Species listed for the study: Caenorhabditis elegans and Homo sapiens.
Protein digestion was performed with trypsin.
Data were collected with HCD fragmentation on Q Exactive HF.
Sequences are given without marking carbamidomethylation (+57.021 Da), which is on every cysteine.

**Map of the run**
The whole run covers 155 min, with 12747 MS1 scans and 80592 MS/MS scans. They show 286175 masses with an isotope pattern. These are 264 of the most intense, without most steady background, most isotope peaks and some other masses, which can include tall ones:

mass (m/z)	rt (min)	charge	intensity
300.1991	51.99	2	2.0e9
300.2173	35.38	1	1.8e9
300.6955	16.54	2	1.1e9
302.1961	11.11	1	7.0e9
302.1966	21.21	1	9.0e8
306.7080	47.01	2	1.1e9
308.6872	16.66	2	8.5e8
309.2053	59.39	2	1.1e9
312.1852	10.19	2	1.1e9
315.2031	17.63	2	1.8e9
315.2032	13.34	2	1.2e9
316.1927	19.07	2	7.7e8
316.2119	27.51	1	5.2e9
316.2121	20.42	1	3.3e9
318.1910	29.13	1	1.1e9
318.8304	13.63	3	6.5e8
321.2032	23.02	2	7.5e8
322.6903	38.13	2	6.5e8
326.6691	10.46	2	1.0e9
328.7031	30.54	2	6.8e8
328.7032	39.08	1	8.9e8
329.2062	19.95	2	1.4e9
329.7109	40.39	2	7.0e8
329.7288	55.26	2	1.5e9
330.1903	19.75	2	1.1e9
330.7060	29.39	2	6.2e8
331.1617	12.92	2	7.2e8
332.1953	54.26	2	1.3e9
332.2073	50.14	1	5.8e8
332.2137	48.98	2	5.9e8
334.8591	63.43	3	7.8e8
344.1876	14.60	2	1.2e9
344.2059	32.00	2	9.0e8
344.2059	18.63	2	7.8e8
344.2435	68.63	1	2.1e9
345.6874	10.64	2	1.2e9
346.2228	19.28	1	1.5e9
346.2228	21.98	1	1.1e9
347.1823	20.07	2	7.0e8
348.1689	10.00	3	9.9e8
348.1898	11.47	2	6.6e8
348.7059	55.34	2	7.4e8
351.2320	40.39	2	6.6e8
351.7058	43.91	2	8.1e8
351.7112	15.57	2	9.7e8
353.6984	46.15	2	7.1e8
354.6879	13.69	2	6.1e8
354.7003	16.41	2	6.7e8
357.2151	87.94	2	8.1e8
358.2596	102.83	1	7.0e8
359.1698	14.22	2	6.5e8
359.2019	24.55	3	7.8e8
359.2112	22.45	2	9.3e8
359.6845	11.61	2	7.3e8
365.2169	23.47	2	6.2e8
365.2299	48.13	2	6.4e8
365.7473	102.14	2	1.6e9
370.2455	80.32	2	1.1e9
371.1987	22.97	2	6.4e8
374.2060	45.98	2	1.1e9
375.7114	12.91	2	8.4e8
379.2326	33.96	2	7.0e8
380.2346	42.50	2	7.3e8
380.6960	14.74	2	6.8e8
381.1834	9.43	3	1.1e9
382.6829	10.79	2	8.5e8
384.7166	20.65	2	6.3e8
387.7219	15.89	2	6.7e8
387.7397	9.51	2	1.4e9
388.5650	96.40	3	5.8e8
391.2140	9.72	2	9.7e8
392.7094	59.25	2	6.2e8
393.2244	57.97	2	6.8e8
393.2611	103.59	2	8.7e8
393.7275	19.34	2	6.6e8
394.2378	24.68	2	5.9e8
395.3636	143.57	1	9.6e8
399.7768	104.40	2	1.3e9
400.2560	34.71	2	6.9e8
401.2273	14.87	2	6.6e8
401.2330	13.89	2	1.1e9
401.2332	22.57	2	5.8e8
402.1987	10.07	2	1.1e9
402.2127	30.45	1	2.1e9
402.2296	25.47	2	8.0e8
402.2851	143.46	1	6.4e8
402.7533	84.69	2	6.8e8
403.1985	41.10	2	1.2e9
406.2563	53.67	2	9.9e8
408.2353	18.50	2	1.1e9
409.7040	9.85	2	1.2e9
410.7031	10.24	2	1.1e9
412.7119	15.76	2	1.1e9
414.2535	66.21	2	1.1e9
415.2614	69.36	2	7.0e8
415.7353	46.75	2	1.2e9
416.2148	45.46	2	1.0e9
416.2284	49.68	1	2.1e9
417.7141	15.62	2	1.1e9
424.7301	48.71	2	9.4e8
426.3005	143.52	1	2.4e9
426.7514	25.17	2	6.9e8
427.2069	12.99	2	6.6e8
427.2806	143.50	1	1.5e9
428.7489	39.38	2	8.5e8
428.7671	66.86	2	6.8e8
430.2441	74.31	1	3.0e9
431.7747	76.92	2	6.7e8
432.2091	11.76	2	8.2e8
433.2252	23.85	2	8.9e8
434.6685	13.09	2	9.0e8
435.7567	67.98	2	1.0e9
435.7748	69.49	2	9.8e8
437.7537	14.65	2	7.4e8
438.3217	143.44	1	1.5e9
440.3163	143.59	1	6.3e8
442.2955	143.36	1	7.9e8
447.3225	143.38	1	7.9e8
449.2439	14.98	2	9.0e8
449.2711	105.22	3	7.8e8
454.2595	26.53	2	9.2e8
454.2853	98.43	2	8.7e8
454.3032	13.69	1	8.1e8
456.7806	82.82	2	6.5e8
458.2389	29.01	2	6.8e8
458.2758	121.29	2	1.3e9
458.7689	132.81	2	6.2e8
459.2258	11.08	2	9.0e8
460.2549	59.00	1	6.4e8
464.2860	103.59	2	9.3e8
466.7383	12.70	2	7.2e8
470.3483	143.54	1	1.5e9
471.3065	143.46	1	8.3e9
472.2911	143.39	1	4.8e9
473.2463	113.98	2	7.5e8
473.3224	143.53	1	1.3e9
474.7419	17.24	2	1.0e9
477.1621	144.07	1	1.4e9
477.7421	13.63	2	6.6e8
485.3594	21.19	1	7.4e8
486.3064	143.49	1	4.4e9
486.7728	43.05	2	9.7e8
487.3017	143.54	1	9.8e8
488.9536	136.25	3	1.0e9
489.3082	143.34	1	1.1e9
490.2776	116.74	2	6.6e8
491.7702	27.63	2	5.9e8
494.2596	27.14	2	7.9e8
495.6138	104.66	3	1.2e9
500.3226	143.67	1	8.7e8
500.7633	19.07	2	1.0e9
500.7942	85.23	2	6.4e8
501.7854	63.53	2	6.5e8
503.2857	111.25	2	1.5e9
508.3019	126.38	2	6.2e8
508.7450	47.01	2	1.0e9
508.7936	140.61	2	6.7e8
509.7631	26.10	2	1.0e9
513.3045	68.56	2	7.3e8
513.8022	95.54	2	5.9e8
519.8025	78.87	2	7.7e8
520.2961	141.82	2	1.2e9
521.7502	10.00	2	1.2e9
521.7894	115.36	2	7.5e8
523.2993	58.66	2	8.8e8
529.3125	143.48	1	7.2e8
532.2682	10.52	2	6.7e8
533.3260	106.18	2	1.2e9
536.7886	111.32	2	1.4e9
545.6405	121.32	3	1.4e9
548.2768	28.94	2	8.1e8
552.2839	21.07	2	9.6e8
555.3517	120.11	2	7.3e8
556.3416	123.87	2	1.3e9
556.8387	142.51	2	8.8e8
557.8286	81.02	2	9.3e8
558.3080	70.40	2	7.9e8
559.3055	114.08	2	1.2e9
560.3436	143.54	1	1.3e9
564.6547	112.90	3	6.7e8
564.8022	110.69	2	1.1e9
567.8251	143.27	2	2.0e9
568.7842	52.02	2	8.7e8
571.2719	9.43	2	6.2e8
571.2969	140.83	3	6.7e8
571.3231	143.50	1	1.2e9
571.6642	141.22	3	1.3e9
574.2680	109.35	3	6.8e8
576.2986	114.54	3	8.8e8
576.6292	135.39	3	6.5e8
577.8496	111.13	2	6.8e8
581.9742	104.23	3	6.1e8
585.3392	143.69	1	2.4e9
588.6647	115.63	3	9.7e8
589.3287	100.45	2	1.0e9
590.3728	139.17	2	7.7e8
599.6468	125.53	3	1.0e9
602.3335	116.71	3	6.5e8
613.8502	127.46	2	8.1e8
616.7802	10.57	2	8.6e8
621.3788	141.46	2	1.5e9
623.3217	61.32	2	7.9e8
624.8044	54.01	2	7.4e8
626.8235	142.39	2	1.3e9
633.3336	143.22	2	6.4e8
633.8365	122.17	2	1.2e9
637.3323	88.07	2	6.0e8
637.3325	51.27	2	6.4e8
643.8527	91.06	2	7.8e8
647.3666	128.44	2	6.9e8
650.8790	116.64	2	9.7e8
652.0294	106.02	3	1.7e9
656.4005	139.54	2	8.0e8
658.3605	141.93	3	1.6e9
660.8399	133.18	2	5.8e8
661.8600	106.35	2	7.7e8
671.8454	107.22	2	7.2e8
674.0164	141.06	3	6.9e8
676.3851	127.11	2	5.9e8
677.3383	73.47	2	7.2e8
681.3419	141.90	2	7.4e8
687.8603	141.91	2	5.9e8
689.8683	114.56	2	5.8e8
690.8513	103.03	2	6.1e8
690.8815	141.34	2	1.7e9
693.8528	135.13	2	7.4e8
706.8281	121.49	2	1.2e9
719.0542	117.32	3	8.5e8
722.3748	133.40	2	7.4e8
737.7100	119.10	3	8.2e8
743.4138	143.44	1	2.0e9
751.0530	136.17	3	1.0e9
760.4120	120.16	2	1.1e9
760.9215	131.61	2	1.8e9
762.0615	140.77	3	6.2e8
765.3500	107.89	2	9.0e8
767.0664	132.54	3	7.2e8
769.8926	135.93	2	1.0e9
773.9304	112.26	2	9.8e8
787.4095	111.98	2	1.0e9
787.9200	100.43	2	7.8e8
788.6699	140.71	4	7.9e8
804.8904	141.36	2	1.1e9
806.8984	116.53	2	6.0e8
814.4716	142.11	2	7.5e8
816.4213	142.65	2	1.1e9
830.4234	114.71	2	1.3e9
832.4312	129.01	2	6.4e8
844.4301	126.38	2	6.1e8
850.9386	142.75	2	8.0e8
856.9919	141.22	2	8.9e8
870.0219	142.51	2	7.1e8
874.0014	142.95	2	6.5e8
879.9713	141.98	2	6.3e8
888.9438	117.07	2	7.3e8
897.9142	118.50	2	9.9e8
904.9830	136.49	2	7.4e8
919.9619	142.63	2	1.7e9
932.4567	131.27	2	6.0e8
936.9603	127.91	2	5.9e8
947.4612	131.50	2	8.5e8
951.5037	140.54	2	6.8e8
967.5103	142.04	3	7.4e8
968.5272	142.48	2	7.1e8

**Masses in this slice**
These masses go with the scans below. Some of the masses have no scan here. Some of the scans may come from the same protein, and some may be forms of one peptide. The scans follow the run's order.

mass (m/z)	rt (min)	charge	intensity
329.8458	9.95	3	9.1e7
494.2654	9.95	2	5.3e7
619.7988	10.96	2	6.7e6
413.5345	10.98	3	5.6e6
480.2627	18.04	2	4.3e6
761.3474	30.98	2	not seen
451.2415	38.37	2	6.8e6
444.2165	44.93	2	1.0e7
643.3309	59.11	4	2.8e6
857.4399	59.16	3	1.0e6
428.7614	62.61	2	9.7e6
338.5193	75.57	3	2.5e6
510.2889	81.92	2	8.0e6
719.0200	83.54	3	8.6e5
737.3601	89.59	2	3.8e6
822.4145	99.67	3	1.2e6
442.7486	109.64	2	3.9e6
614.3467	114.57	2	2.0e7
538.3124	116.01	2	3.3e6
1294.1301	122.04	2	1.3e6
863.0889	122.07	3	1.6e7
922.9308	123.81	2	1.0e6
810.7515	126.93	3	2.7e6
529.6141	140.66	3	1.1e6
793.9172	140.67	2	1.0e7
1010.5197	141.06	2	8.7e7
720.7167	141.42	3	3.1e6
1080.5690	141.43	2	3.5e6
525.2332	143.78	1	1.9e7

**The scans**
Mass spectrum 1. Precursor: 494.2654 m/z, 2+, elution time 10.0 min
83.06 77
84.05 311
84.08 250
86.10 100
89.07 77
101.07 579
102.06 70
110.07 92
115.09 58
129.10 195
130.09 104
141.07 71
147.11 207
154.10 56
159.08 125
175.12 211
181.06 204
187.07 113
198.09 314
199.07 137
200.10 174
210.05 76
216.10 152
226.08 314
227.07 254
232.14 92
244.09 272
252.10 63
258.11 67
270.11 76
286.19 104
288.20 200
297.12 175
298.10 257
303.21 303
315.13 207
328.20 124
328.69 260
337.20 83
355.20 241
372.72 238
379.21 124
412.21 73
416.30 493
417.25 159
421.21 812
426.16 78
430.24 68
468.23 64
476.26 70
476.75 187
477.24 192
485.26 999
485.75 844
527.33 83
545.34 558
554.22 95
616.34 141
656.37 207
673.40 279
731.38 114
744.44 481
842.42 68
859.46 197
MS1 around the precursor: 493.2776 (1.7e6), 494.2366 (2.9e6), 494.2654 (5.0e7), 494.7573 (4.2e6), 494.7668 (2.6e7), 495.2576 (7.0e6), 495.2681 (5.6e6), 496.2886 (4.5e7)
Shortlist:
1. QDAQEIRK - high
From: Phosphoenolpyruvate carboxykinase [GTP] (pck-2, O02286)
Matched peaks: 485.26 -> parent-H2O^2; 485.75 -> parent-NH3^2; 421.21 -> b7^2; 101.07 -> a1; 545.34 -> y4; 416.30 -> y3; 744.44 -> y6; 226.08 -> b2-H2O; 84.05 -> immonium E-H2O; 303.21 -> y2; 673.40 -> y5; 244.09 -> b2; 328.69 -> y5-NH3^2; 298.10 -> b3-NH3; 227.07 -> b2-NH3; 84.08 -> immonium K-NH3; 372.72 -> y6^2; 147.11 -> y1; 656.37 -> y5-NH3; 315.13 -> b3; 859.46 -> y7; 129.10 -> y1-H2O; 297.12 -> b3-H2O; 200.10 -> int(AQ); 216.10 -> a2; 159.08 -> int(DA-CO); 328.20 -> y5-H2O^2; 187.07 -> int(DA); 130.09 -> y1-NH3; 286.19 -> y2-NH3; 86.10 -> immonium L/I; 554.22 -> b5-H2O; 337.20 -> y5^2; 527.33 -> y4-H2O; 426.16 -> b4-NH3; 412.21 -> b7-H2O^2; 102.06 -> immonium E; 430.24 -> y7^2; 258.11 -> int(QE)

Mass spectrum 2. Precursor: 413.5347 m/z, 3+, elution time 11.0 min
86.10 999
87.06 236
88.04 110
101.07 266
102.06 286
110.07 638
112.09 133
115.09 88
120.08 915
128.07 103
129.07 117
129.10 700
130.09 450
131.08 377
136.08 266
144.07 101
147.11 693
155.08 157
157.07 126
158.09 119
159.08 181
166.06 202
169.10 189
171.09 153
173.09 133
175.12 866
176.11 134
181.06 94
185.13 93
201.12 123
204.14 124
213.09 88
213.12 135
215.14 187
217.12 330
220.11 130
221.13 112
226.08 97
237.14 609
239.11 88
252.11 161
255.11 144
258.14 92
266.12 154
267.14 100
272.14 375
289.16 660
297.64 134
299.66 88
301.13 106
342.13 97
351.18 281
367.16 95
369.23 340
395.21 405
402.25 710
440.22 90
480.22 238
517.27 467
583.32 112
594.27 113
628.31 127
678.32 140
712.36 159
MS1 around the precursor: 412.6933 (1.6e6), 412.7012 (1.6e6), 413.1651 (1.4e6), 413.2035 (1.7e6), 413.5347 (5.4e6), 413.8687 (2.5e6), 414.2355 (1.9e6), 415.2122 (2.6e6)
Shortlist:
1. VHNENQDLNR - high
From: MYOsin heavy chain structural genes (myo-5, Q21000)
Matched peaks: 86.10 -> immonium L/I; 175.12 -> y1; 402.25 -> y3; 289.16 -> y2; 110.07 -> immonium H; 237.14 -> b2; 517.27 -> y4; 272.14 -> y2-NH3; 102.06 -> immonium E; 351.18 -> b3; 101.07 -> immonium Q; 480.22 -> b4; 87.06 -> immonium N; 297.64 -> b5^2; 112.09 -> immonium R-NH3; 628.31 -> y5-NH3; 158.09 -> y1-NH3; 594.27 -> b5; 88.04 -> immonium D

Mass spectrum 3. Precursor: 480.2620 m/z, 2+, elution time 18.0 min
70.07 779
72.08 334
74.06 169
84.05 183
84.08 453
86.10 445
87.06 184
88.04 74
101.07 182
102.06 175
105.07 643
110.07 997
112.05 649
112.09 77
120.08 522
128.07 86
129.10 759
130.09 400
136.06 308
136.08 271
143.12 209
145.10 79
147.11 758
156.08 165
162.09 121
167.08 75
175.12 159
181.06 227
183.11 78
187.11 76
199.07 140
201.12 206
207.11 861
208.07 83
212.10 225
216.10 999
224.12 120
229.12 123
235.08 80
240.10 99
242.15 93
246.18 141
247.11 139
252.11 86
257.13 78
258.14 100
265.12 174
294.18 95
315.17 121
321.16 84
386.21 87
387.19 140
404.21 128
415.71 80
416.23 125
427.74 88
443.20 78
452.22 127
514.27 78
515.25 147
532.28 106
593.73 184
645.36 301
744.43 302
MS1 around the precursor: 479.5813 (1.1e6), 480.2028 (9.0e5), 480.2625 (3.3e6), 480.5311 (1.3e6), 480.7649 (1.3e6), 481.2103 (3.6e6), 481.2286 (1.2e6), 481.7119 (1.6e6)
Shortlist:
1. SQVLQQEK - fairly high
From: MYOsin heavy chain structural genes (myo-5, Q21000)
Matched peaks: 216.10 -> b2; 129.10 -> y1-H2O; 147.11 -> y1; 84.08 -> immonium K-NH3; 86.10 -> immonium L/I; 130.09 -> y1-NH3; 72.08 -> immonium V; 744.43 -> y6; 645.36 -> y5; 84.05 -> immonium E-H2O; 101.07 -> immonium Q; 102.06 -> immonium E; 515.25 -> y4-NH3; 387.19 -> y3-NH3; 199.07 -> b2-NH3; 404.21 -> y3; 315.17 -> b3; 532.28 -> y4; 258.14 -> y2-H2O; 427.74 -> y7-H2O^2; 514.27 -> y4-H2O

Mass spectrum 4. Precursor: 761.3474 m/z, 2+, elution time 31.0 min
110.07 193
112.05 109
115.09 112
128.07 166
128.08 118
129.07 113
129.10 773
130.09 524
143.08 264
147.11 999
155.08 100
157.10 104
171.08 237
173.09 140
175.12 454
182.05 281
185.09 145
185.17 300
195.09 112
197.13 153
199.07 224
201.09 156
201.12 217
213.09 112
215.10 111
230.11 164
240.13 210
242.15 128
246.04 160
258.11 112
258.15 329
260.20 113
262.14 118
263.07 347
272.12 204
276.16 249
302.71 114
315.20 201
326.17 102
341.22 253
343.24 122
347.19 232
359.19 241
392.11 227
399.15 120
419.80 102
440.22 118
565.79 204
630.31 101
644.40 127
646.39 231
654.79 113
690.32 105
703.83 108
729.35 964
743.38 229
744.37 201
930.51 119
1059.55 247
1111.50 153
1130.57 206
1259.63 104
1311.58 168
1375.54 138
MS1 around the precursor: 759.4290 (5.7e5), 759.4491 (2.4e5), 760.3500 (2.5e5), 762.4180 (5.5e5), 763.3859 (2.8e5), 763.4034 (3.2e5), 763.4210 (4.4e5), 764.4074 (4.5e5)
Shortlist:
1. DM[+15.9949]EAENARLEAEK - high
From: MYOsin heavy chain structural genes (myo-5, Q21000)
Matched peaks: 147.11 -> y1; 729.35 -> parent-CH4SO^2; 129.10 -> y1-H2O; 130.09 -> y1-NH3; 263.07 -> b2; 258.15 -> y2-H2O; 276.16 -> y2; 1059.55 -> y9; 347.19 -> y3; 392.11 -> b3; 199.07 -> b2-CH4SO; 1130.57 -> y10; 565.79 -> y10^2; 1311.58 -> b12-CH4SO; 1111.50 -> b10-CH4SO; 930.51 -> y8; 703.83 -> y12^2; 1259.63 -> y11; 630.31 -> y11^2

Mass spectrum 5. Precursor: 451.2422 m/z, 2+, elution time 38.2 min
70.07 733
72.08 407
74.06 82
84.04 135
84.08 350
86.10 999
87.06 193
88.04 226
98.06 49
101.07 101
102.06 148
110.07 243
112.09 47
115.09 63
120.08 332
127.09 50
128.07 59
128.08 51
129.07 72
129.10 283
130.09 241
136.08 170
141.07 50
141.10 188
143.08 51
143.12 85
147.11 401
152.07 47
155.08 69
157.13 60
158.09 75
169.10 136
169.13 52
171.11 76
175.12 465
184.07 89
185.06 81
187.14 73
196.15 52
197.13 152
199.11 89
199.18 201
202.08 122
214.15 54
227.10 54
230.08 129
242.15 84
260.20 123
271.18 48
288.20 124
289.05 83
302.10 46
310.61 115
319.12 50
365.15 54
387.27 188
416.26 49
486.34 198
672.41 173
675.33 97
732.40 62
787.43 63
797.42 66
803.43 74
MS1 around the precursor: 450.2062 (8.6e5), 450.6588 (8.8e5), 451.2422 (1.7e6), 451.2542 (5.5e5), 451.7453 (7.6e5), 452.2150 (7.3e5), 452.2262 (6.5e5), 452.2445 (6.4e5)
Shortlist:
1. NDGEVVIR - high
From: Putative 1-acyl-sn-glycerol-3-phosphate acyltransferase acl-2 (acl-2, Q22267)
Matched peaks: 86.10 -> immonium L/I; 175.12 -> y1; 72.08 -> immonium V; 88.04 -> immonium D; 486.34 -> y4; 87.06 -> a1; 387.27 -> y3; 672.41 -> y6; 102.06 -> immonium E; 84.04 -> immonium E-H2O; 230.08 -> b2; 288.20 -> y2; 202.08 -> a2; 158.09 -> y1-NH3; 787.43 -> y7; 271.18 -> y2-NH3; 112.09 -> immonium R-NH3; 302.10 -> int(DGE)

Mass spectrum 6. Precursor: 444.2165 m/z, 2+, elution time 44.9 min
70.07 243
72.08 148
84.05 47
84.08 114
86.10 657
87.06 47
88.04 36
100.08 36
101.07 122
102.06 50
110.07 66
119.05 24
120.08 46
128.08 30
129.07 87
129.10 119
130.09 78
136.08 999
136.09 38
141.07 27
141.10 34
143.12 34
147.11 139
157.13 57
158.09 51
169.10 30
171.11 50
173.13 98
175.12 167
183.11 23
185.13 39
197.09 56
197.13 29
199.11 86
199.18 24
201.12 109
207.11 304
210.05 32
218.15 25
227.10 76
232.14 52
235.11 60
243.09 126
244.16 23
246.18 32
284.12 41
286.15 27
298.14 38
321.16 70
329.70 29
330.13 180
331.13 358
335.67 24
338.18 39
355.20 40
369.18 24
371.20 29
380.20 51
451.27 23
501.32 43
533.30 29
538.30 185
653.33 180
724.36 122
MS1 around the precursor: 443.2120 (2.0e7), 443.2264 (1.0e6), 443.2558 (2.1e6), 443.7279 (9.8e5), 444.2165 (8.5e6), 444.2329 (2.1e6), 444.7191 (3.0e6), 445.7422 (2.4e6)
Shortlist:
1. YADSLYR - high
From: Nucleolar GTP-binding protein 1 (nog-1, O44411)
Matched peaks: 136.08 -> immonium Y; 86.10 -> immonium L/I; 207.11 -> a2; 538.30 -> y4; 653.33 -> y5; 175.12 -> y1; 724.36 -> y6; 201.12 -> int(SL); 173.13 -> int(SL-CO); 321.16 -> y2-NH3; 235.11 -> b2; 158.09 -> y1-NH3; 338.18 -> y2; 88.04 -> immonium D; 451.27 -> y3; 183.11 -> int(SL-H2O)

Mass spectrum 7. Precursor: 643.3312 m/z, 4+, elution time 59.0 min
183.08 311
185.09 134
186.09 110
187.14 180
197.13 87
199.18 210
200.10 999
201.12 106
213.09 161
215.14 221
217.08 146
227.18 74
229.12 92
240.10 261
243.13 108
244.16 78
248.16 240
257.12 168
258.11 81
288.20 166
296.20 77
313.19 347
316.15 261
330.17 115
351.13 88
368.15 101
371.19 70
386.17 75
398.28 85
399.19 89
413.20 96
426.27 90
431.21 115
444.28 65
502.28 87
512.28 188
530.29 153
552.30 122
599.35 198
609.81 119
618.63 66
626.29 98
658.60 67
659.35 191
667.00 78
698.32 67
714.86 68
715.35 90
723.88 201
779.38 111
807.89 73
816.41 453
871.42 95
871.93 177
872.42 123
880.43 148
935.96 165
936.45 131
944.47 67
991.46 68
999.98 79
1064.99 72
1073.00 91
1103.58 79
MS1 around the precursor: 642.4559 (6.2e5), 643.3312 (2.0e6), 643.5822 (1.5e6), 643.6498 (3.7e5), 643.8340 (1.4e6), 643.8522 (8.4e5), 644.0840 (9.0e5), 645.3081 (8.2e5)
Shortlist:
1. AQIIEQQQGQEVDQHRVTYATK - high
From: TAil-Anchored Protein (taap-1, Q21525)
Matched peaks: 200.10 -> b2; 816.41 -> y14^2; 313.19 -> b3; 183.08 -> b2-NH3; 240.10 -> int(EQ-H2O); 248.16 -> y2; 215.14 -> int(IE-CO); 199.18 -> int(II-CO); 723.88 -> y12^2; 659.35 -> y11^2; 871.93 -> y15-NH3^2; 257.12 -> int(QQ); 935.96 -> b16-H2O^2; 880.43 -> y15^2; 936.45 -> b16-NH3^2; 552.30 -> y9^2; 609.81 -> y10^2; 779.38 -> y13-NH3^2; 186.09 -> int(QG); 243.13 -> int(IE); 201.12 -> int(VT); 368.15 -> int(EQQ-H2O); 871.42 -> y15-H2O^2; 229.12 -> int(EV); 1073.00 -> y18^2; 426.27 -> b4; 715.35 -> y12-NH3^2; 258.11 -> int(EQ); 999.98 -> y17-NH3^2; 1103.58 -> y9; 386.17 -> int(EQQ); 227.18 -> int(II); 807.89 -> y14-NH3^2; 714.86 -> y12-H2O^2; 944.47 -> y16^2

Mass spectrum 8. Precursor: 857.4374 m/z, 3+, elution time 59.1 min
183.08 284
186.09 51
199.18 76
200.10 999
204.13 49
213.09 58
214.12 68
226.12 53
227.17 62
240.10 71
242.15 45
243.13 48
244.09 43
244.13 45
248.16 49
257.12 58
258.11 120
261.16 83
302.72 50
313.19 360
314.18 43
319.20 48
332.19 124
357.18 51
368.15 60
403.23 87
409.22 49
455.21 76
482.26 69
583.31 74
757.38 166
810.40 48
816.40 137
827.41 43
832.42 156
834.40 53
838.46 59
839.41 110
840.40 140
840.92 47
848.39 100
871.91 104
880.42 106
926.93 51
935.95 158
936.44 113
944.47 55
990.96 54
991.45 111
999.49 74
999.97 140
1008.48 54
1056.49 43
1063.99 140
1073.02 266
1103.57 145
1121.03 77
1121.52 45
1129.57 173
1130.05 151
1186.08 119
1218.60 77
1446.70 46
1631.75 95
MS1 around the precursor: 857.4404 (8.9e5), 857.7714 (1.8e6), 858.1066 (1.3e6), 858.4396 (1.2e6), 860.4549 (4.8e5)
Same neutral mass as scan 7, in a different charge state and at about the same time. The peaks in common include scan 7's b2, b3, y2, y14^2, y16^2 and y18^2.
Shortlist:
1. AQIIEQQQGQEVDQHRVTYATK - high
From: TAil-Anchored Protein (taap-1, Q21525)
Matched peaks: 200.10 -> b2; 313.19 -> b3; 183.08 -> b2-NH3; 1073.02 -> y18^2; 1129.57 -> y19^2; 935.95 -> b16-H2O^2; 999.97 -> y17-NH3^2; 816.40 -> y14^2; 258.11 -> int(EQ); 936.44 -> b16-NH3^2; 871.91 -> y15-NH3^2; 1218.60 -> y10; 1121.03 -> y19-NH3^2; 199.18 -> int(II-CO); 999.49 -> y17-H2O^2; 583.31 -> y5; 240.10 -> int(EQ-H2O); 482.26 -> y4; 227.17 -> int(II); 257.12 -> int(QQ); 944.47 -> y16^2; 1008.48 -> y17^2; 357.18 -> int(QEV); 186.09 -> int(QG); 248.16 -> y2; 243.13 -> int(IE); 319.20 -> y3; 242.15 -> int(QI); 244.09 -> int(DQ)

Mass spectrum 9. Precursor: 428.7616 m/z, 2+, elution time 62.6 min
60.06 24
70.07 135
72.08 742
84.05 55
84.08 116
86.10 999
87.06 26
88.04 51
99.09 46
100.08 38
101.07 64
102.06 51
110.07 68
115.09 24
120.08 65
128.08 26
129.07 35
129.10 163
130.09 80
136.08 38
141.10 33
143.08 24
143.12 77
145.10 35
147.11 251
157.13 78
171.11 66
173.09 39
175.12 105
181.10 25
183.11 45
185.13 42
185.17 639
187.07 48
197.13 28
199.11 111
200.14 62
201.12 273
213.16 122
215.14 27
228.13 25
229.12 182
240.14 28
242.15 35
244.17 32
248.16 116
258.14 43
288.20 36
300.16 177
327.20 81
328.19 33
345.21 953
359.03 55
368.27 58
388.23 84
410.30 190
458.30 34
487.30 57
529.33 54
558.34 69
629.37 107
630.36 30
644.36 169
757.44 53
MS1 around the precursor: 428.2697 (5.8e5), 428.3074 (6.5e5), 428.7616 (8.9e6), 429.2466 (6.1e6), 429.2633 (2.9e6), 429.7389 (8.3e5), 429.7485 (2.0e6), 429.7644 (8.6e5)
Shortlist:
1. VLDAIPTK - high
From: Putative 1-acyl-sn-glycerol-3-phosphate acyltransferase acl-2 (acl-2, Q22267)
Matched peaks: 86.10 -> immonium L/I; 345.21 -> y3; 72.08 -> immonium V; 185.17 -> a2; 147.11 -> y1; 644.36 -> y6; 129.10 -> y1-H2O; 70.07 -> immonium P; 213.16 -> b2; 248.16 -> y2; 84.08 -> immonium K-NH3; 199.11 -> int(PT); 327.20 -> y3-H2O; 130.09 -> y1-NH3; 157.13 -> int(AI-CO); 171.11 -> int(PT-CO); 529.33 -> y5; 757.44 -> y7; 88.04 -> immonium D; 187.07 -> int(DA); 185.13 -> int(AI); 458.30 -> y4; 328.19 -> b3; 181.10 -> int(PT-H2O)
Further peaks fit a co-eluting peptide: DLAAVGVGR (2+, m/z 429.25): 175.12 -> y1; 229.12 -> b2; 300.16 -> b3; 388.23 -> y4; 487.30 -> y5; 558.34 -> y6; 629.37 -> y7

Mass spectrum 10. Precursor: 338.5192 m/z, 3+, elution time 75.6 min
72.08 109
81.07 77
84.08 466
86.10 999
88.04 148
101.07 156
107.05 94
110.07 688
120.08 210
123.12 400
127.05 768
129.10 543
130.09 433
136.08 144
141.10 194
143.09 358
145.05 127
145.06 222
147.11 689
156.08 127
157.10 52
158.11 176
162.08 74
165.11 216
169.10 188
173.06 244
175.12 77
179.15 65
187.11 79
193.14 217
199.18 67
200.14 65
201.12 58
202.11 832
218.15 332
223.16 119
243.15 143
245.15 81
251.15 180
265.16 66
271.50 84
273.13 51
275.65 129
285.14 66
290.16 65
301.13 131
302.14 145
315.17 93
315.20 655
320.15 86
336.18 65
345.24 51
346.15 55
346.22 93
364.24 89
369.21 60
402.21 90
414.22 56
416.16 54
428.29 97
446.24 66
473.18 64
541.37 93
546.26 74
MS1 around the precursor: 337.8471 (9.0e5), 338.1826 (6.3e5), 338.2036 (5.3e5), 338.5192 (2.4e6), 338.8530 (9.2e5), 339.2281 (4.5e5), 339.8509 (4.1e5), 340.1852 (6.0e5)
Shortlist:
1. GDFH[+15.9949]LLPAK - medium
From: Phosphoenolpyruvate carboxykinase [GTP] (pck-2, O02286), if the peptide is right
Matched peaks: 86.10 -> immonium L/I; 147.11 -> y1; 110.07 -> immonium H; 315.20 -> y3; 129.10 -> y1-H2O; 84.08 -> immonium K-NH3; 130.09 -> y1-NH3; 218.15 -> y2; 173.06 -> b2; 145.06 -> a2; 120.08 -> immonium F; 158.11 -> y3^2; 88.04 -> immonium D; 428.29 -> y4; 541.37 -> y5; 200.14 -> y2-H2O; 473.18 -> b4; 201.12 -> y2-NH3; 414.22 -> int(FH[+15.9949]L); 416.16 -> int(DFH[+15.9949])

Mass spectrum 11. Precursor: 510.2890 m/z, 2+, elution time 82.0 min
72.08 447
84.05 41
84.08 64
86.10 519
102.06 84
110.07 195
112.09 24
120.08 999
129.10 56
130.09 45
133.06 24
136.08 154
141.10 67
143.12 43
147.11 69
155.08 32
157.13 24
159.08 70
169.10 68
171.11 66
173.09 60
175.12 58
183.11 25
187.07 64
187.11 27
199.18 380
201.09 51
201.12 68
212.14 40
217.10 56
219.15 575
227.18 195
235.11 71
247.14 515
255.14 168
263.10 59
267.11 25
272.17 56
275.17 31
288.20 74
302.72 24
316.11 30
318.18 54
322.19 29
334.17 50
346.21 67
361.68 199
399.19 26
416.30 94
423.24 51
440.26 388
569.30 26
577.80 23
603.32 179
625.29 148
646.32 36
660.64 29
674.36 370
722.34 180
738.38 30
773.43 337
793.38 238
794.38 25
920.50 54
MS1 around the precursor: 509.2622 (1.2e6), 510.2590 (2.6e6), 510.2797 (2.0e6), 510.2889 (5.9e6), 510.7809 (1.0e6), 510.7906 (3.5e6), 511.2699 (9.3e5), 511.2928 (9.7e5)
Shortlist:
1. VFVAYPAPR - high
From: Nucleolar GTP-binding protein 1 (nog-1, O44411)
Matched peaks: 120.08 -> immonium F; 219.15 -> a2; 247.14 -> b2; 72.08 -> immonium V; 440.26 -> y4; 674.36 -> y6; 773.43 -> y7; 603.32 -> y5; 255.14 -> y2-NH3; 136.08 -> immonium Y; 235.11 -> int(AY); 169.10 -> int(PA); 346.21 -> b3; 141.10 -> int(PA-CO); 171.11 -> int(VA); 175.12 -> y1; 272.17 -> y2; 920.50 -> y8; 318.18 -> int(FVA); 423.24 -> y4-NH3; 334.17 -> int(VAY); 143.12 -> int(VA-CO); 112.09 -> immonium R-NH3

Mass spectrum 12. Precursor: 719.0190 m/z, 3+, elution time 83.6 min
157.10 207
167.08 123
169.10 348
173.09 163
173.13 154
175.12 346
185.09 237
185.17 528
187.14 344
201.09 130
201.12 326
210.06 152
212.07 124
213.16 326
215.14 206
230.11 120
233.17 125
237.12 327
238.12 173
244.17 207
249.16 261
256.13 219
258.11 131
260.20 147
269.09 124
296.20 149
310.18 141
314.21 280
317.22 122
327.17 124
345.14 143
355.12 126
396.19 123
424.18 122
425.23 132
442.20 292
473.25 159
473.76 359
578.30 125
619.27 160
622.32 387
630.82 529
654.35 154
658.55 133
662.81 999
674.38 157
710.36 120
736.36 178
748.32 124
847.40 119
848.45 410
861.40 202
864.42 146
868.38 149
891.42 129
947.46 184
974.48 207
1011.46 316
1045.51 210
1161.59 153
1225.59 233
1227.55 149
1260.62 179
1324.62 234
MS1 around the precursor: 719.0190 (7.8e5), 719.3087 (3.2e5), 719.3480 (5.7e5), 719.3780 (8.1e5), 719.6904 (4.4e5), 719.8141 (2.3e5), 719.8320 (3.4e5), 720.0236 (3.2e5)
Shortlist:
1. LYPSAADIPPYVHHGTM[+15.9949]NR - fairly high
From: TAil-Anchored Protein (taap-1, Q21525)
Matched peaks: 662.81 -> y11^2; 630.82 -> y11-CH4SO^2; 175.12 -> y1; 249.16 -> a2; 1324.62 -> y11; 1260.62 -> y11-CH4SO; 1227.55 -> y10; 868.38 -> y7; 891.42 -> y16^2; 710.36 -> y12-H2O^2

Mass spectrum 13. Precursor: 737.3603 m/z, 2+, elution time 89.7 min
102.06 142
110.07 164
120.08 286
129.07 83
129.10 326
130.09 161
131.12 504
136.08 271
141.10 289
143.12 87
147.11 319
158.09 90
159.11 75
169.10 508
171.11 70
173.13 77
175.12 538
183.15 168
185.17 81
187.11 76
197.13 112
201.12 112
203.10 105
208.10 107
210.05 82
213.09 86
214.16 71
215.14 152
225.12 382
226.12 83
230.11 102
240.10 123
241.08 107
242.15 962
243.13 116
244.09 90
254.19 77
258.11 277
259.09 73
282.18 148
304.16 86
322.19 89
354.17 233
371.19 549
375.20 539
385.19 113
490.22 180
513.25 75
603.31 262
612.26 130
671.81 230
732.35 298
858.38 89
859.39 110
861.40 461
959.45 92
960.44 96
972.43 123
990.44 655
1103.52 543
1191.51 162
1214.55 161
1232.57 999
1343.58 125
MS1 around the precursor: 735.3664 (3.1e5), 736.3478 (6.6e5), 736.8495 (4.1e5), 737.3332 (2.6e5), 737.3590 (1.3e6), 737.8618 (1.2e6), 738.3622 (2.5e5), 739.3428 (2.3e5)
Shortlist:
1. IQELEEELDAER - high
From: MYOsin heavy chain structural genes (myo-5, Q21000)
Matched peaks: 1232.57 -> y10; 242.15 -> b2; 990.44 -> y8; 371.19 -> b3; 1103.52 -> y9; 375.20 -> y3; 175.12 -> y1; 861.40 -> y7; 225.12 -> b2-NH3; 732.35 -> y6; 258.11 -> int(QE); 603.31 -> y5; 354.17 -> b3-NH3; 671.81 -> y11-H2O^2; 490.22 -> y4; 1214.55 -> y10-H2O; 215.14 -> int(EL-CO); 102.06 -> immonium E; 972.43 -> y8-H2O; 240.10 -> int(QE-H2O); 243.13 -> int(EL); 241.08 -> int(EE-H2O); 230.11 -> int(QE-CO); 158.09 -> y1-NH3; 304.16 -> y2; 259.09 -> int(EE); 214.16 -> a2

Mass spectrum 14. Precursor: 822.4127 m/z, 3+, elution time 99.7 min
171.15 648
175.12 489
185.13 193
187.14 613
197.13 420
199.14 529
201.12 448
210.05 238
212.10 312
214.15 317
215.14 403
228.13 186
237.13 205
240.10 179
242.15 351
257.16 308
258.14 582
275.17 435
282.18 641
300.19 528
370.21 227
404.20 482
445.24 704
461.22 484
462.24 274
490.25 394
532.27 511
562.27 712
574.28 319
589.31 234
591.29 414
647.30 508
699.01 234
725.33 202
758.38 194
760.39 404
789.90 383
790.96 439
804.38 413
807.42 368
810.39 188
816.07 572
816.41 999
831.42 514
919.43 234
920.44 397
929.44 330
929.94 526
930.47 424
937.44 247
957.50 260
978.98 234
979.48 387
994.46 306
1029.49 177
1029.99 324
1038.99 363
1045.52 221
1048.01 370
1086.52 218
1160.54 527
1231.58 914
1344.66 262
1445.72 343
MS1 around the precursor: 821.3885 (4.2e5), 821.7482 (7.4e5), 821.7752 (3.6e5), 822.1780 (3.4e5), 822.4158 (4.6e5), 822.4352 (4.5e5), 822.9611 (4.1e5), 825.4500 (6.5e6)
Shortlist:
1. QLQHVVEDAQERADAAEN[+0.9840]ALQK at M+1 - medium
From: MYOsin heavy chain structural genes (myo-5, Q21000), if the peptide is right
Matched peaks: 816.41 -> parent-NH3^3; 258.14 -> y2-NH3; 816.07 -> parent-H2O^3; 929.94 -> y17^2; 275.17 -> y2; 490.25 -> b4-NH3; 979.48 -> y18^2; 1048.01 -> y19^2; 1038.99 -> b19^2; 242.15 -> b2; 1029.99 -> b19-H2O^2; 214.15 -> a2; 257.16 -> y2-H2O; 994.46 -> b18-H2O^2; 937.44 -> b17-NH3^2; 589.31 -> b5-NH3; 699.01 -> y19^3; 370.21 -> b3; 1086.52 -> b20-H2O^2; 758.38 -> y14^2; 810.39 -> b14^2

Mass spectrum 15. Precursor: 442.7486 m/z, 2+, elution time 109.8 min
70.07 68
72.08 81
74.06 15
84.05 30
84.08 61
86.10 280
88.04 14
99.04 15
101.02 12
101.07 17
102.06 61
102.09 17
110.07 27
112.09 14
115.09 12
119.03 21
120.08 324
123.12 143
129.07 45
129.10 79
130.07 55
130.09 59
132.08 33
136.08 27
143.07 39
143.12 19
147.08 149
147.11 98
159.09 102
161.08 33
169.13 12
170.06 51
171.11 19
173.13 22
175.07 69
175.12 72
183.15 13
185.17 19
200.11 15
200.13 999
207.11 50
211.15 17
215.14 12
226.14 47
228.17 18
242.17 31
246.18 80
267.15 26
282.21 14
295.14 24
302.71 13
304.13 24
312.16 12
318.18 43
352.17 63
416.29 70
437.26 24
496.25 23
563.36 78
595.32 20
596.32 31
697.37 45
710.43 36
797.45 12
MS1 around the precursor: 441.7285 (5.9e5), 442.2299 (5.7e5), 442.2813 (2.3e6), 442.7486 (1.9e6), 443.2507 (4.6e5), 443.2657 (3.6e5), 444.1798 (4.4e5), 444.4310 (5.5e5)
Shortlist:
1. SSFFGIVK - high
From: SXP/RAL-2 family protein Ani s 5-like cation-binding domain-containing protein (srlf-31, Q23614)
Matched peaks: 120.08 -> immonium F; 86.10 -> immonium L/I; 147.08 -> a2; 147.11 -> y1; 72.08 -> immonium V; 246.18 -> y2; 129.10 -> y1-H2O; 563.36 -> y5; 416.29 -> y4; 175.07 -> b2; 352.17 -> int(FFG); 84.08 -> immonium K-NH3; 130.09 -> y1-NH3; 318.18 -> int(FGI); 710.43 -> y6; 304.13 -> b3-H2O; 228.17 -> y2-H2O; 797.45 -> y7

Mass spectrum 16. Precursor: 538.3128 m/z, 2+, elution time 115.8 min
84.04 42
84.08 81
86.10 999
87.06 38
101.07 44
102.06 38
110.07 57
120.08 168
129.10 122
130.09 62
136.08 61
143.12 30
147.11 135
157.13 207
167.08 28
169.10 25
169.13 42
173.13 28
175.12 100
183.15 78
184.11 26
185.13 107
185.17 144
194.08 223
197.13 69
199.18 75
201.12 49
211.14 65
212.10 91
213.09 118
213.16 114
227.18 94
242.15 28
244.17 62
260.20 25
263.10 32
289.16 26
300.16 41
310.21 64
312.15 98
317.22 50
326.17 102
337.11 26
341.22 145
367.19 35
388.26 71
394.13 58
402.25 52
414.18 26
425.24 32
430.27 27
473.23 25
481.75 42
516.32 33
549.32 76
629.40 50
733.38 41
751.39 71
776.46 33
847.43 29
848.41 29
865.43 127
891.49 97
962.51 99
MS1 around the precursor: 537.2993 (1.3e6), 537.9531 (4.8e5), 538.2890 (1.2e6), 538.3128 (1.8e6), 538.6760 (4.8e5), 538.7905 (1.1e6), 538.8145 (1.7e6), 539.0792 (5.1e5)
Shortlist:
1. IADFLQAGLK - high
From: Tyrosine--tRNA ligase (yars-1, G5ED95)
Matched peaks: 86.10 -> immonium L/I; 157.13 -> a2; 120.08 -> immonium F; 147.11 -> y1; 129.10 -> y1-H2O; 185.13 -> b2; 891.49 -> y8; 84.08 -> immonium K-NH3; 388.26 -> y4; 130.09 -> y1-NH3; 629.40 -> y6; 317.22 -> y3; 101.07 -> immonium Q; 84.04 -> immonium Q-NH3; 300.16 -> b3; 776.46 -> y7; 516.32 -> y5; 263.10 -> int(DF); 242.15 -> int(LQ); 260.20 -> y2

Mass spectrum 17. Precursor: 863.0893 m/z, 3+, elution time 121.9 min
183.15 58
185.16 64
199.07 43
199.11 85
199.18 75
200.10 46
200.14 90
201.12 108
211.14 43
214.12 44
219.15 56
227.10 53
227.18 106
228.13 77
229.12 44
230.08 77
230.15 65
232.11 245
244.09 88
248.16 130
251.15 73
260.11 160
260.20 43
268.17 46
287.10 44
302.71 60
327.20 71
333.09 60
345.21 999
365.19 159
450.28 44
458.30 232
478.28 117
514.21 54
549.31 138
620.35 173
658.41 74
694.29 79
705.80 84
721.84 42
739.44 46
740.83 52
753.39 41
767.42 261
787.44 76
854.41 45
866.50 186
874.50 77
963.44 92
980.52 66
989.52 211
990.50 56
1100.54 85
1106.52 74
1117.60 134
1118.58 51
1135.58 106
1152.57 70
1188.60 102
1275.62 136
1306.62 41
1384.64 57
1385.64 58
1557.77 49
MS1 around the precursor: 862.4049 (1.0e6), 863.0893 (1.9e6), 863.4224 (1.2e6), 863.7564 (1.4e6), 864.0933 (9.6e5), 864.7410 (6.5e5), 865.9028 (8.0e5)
Shortlist:
1. LNHLAAFVNDGCSAQDSESLLPTK - high
From: Transmembrane protein (CELE_W05F2.3, Q9TYT8)
Matched peaks: 345.21 -> y3; 767.42 -> b7; 458.30 -> y4; 989.52 -> y9; 866.50 -> b8; 620.35 -> b6; 365.19 -> b3; 549.31 -> b5; 1275.62 -> y12; 248.16 -> y2; 478.28 -> b4; 201.12 -> int(SL); 227.18 -> int(LL); 1188.60 -> y11; 200.14 -> a2; 244.09 -> int(QD); 1100.54 -> y10-NH3; 199.11 -> int(PT); 230.08 -> int(ND); 874.50 -> y8; 228.13 -> b2; 787.44 -> y7; 199.18 -> int(LL-CO); 658.41 -> y6; 251.15 -> int(HL); 327.20 -> y3-H2O; 1152.57 -> b11; 980.52 -> b9; 230.15 -> y2-H2O; 333.09 -> int(DGC); 183.15 -> int(LP-CO); 200.10 -> int(AQ); 450.28 -> a4; 287.10 -> int(NDG); 214.12 -> int(VN); 211.14 -> int(LP)

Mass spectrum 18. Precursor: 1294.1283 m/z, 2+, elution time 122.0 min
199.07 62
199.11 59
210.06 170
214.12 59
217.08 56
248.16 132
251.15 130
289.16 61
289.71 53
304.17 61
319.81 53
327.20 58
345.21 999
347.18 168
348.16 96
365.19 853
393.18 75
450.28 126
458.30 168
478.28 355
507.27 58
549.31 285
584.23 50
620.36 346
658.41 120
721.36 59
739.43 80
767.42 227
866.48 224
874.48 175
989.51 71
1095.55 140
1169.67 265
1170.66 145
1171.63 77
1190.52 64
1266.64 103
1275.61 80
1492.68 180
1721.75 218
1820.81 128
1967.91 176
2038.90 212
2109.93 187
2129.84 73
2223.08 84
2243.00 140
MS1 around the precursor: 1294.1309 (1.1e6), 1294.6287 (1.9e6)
Same neutral mass as scan 17, in a different charge state and at about the same time. Recurring here: that scan's b7, b8, y2, y3, y4, y6, y8 and y9.
Shortlist:
1. LNHLAAFVNDGCSAQDSESLLPTK - high
From: Transmembrane protein (CELE_W05F2.3, Q9TYT8)
Matched peaks: 345.21 -> y3; 365.19 -> b3; 478.28 -> b4; 620.36 -> b6; 549.31 -> b5; 767.42 -> b7; 866.48 -> b8; 1721.75 -> y16; 2038.90 -> y19; 1492.68 -> y14; 1967.91 -> y18; 874.48 -> y8; 458.30 -> y4; 347.18 -> b3-H2O; 1095.55 -> b10; 2243.00 -> b21; 248.16 -> y2; 251.15 -> int(HL); 1820.81 -> y17; 450.28 -> a4; 658.41 -> y6; 348.16 -> b3-NH3; 2223.08 -> y21; 989.51 -> y9; 214.12 -> int(VN); 327.20 -> y3-H2O

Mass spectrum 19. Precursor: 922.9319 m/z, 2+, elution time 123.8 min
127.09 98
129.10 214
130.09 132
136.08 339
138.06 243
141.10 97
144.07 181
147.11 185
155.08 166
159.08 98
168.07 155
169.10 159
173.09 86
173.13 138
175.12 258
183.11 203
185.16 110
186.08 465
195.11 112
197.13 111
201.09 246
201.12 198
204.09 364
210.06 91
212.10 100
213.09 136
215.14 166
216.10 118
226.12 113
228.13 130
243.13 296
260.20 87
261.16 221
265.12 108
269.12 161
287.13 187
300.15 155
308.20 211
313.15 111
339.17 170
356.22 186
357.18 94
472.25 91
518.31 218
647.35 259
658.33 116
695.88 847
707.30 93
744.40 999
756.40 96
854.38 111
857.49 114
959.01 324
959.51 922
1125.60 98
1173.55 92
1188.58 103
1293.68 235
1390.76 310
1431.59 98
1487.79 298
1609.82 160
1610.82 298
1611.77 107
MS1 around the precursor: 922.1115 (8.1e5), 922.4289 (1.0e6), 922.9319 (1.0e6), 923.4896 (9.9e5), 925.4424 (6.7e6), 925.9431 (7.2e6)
Shortlist: not identified

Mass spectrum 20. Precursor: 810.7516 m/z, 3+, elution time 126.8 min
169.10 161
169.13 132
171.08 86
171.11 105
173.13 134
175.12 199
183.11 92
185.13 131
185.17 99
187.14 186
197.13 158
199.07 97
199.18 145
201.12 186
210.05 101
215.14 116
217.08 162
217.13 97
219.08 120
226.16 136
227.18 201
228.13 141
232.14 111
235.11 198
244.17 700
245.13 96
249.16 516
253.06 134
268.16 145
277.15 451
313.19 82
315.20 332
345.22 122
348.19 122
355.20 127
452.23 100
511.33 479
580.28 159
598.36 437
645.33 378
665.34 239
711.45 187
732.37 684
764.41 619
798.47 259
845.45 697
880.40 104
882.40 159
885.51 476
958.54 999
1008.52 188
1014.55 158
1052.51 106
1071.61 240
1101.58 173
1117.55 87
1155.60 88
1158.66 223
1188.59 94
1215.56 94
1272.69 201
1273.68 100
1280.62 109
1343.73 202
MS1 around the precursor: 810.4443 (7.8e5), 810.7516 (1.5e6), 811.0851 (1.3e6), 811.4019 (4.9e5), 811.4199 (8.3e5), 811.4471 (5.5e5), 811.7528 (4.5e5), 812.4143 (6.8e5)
Shortlist:
1. AIQNTHVPFFSSSESSLSPVAPK - high
From: Transmembrane protein (CELE_W05F2.3, Q9TYT8)
Matched peaks: 244.17 -> y2; 764.41 -> b7; 511.33 -> y5; 885.51 -> y9; 598.36 -> y6; 315.20 -> y3; 798.47 -> y8; 665.34 -> b6; 1008.52 -> b9; 711.45 -> y7; 1101.58 -> y11; 1014.55 -> y10; 268.16 -> int(PVA); 226.16 -> y2-H2O; 185.13 -> b2; 355.20 -> int(SPVA); 452.23 -> int(NTHV); 1155.60 -> b10; 313.19 -> b3

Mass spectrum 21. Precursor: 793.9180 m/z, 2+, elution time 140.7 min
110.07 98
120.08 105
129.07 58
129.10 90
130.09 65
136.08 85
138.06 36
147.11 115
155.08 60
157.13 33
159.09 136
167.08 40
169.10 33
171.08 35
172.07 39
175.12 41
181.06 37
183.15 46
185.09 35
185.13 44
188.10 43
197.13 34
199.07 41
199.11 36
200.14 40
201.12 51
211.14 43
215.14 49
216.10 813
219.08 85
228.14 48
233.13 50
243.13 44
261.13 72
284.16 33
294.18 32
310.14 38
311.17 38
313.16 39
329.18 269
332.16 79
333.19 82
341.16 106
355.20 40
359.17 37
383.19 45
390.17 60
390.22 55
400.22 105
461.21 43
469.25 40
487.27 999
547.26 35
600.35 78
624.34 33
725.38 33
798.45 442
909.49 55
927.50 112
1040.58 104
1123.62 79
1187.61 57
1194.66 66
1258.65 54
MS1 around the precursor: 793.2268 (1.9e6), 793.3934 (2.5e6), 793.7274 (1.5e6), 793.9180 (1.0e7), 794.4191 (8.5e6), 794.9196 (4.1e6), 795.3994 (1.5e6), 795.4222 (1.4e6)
Shortlist:
1. TNLAM[+15.9949]LEPTLPGWK - high
From: Phosphoenolpyruvate carboxykinase [GTP] (pck-2, O02286)
Matched peaks: 487.27 -> y4; 216.10 -> b2; 798.45 -> y7; 329.18 -> b3; 159.09 -> immonium W; 147.11 -> y1; 927.50 -> y8; 341.16 -> int(PGW); 400.22 -> b4; 1040.58 -> y9; 129.10 -> y1-H2O; 219.08 -> int(AM[+15.9949]); 333.19 -> y2; 332.16 -> int(LAM[+15.9949]); 1123.62 -> y10-CH4SO; 600.35 -> y5; 261.13 -> int(M[+15.9949]L); 1194.66 -> y11-CH4SO; 130.09 -> y1-NH3; 155.08 -> int(PG); 1187.61 -> y10; 390.22 -> y3; 909.49 -> y8-H2O; 1258.65 -> y11; 233.13 -> int(M[+15.9949]L-CO); 215.14 -> int(TL); 228.14 -> int(NL); 183.15 -> int(LP-CO); 383.19 -> b4-NH3; 185.13 -> int(LA); 243.13 -> int(LE); 188.10 -> a2; 461.21 -> int(AM[+15.9949]LE); 211.14 -> int(LP); 199.07 -> b2-NH3; 200.14 -> int(NL-CO); 469.25 -> y4-H2O; 311.17 -> b3-H2O; 199.11 -> int(PT); 547.26 -> b5; 197.13 -> int(TL-H2O); 157.13 -> int(LA-CO); 725.38 -> b7-CH4SO

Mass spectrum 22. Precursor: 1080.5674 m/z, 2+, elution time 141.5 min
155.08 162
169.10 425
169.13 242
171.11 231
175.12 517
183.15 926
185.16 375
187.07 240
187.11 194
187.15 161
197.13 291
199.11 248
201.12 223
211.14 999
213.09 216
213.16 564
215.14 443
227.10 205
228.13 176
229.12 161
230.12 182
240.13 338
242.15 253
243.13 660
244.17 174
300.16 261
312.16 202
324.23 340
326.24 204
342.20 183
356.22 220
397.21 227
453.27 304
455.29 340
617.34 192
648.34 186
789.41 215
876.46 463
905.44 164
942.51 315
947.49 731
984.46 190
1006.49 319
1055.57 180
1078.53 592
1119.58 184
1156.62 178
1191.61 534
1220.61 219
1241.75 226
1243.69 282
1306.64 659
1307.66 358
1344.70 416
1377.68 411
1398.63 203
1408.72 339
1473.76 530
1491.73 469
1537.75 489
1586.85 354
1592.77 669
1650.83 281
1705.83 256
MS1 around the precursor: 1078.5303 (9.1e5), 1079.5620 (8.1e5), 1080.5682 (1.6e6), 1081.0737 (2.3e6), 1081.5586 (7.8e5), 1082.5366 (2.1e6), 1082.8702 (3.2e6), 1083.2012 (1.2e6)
Shortlist:
1. EGIPIIETSTLTQEGVM[+15.9949]GLR - high
From: Nucleolar GTP-binding protein 1 (nog-1, O44411)
Matched peaks: 1473.76 -> y14-CH4SO; 175.12 -> y1; 1537.75 -> y14; 1344.70 -> y13-CH4SO; 1307.66 -> y12; 1408.72 -> y13; 1006.49 -> y9; 1650.83 -> y15; 300.16 -> b3; 187.07 -> b2; 397.21 -> b4; 1220.61 -> y11; 648.34 -> y6; 1119.58 -> y10; 905.44 -> y8

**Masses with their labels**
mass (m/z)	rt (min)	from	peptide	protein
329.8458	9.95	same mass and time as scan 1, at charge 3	QDAQEIRK	pck-2
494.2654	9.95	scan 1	QDAQEIRK	pck-2
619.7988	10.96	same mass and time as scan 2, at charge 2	VHNENQDLNR	myo-5
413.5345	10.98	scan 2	VHNENQDLNR	myo-5
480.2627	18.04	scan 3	SQVLQQEK	myo-5
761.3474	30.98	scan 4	DM[+15.9949]EAENARLEAEK	myo-5
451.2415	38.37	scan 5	NDGEVVIR	acl-2
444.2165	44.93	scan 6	YADSLYR	nog-1
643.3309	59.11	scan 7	AQIIEQQQGQEVDQHRVTYATK	taap-1
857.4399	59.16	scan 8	AQIIEQQQGQEVDQHRVTYATK	taap-1
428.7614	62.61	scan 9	VLDAIPTK	acl-2
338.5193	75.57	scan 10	GDFH[+15.9949]LLPAK (uncertain)	pck-2, if the peptide is right
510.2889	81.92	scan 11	VFVAYPAPR	nog-1
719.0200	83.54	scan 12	LYPSAADIPPYVHHGTM[+15.9949]NR	taap-1
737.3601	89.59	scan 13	IQELEEELDAER	myo-5
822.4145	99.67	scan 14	QLQHVVEDAQERADAAEN[+0.9840]ALQK at M+1 (uncertain)	myo-5, if the peptide is right
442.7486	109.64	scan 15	SSFFGIVK	srlf-31
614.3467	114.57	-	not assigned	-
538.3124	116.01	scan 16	IADFLQAGLK	yars-1
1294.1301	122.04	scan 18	LNHLAAFVNDGCSAQDSESLLPTK	Transmembrane protein (Q9TYT8)
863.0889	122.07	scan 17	LNHLAAFVNDGCSAQDSESLLPTK	Transmembrane protein (Q9TYT8)
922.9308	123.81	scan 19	not assigned	-
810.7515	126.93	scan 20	AIQNTHVPFFSSSESSLSPVAPK	Transmembrane protein (Q9TYT8)
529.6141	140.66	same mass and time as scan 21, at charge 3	TNLAM[+15.9949]LEPTLPGWK	pck-2
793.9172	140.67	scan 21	TNLAM[+15.9949]LEPTLPGWK	pck-2
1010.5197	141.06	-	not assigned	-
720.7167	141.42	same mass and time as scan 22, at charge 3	EGIPIIETSTLTQEGVM[+15.9949]GLR	nog-1
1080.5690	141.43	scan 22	EGIPIIETSTLTQEGVM[+15.9949]GLR	nog-1
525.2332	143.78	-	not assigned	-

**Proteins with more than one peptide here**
- Scans 1 and 21: 2 peptides of Phosphoenolpyruvate carboxykinase [GTP] (pck-2, O02286). These scans cover residues 322-335 and 619-626 of its 654 residues. Scan 10 may belong here too.
- Scans 2, 3, 4 and 13: 4 peptides of MYOsin heavy chain structural genes (myo-5, Q21000). These scans cover residues 882-894, 1125-1136, 1290-1299 and 1688-1695 of its 1974 residues. Scan 14 may belong here too.
- Scans 5 and 9: 2 peptides of Putative 1-acyl-sn-glycerol-3-phosphate acyltransferase acl-2 (acl-2, Q22267). These scans cover residues 220-235 of its 282 residues.
- Scans 6, 11 and 22: 3 peptides of Nucleolar GTP-binding protein 1 (nog-1, O44411). These scans cover residues 120-126, 314-333 and 365-373 of its 681 residues.
- Scans 7, 8 and 12: 2 peptides of TAil-Anchored Protein (taap-1, Q21525). These scans cover residues 40-61 and 98-116 of its 161 residues.
- Scans 17, 18 and 20: 2 peptides of Transmembrane protein (CELE_W05F2.3, Q9TYT8). These scans cover residues 85-107 and 183-206 of its 222 residues.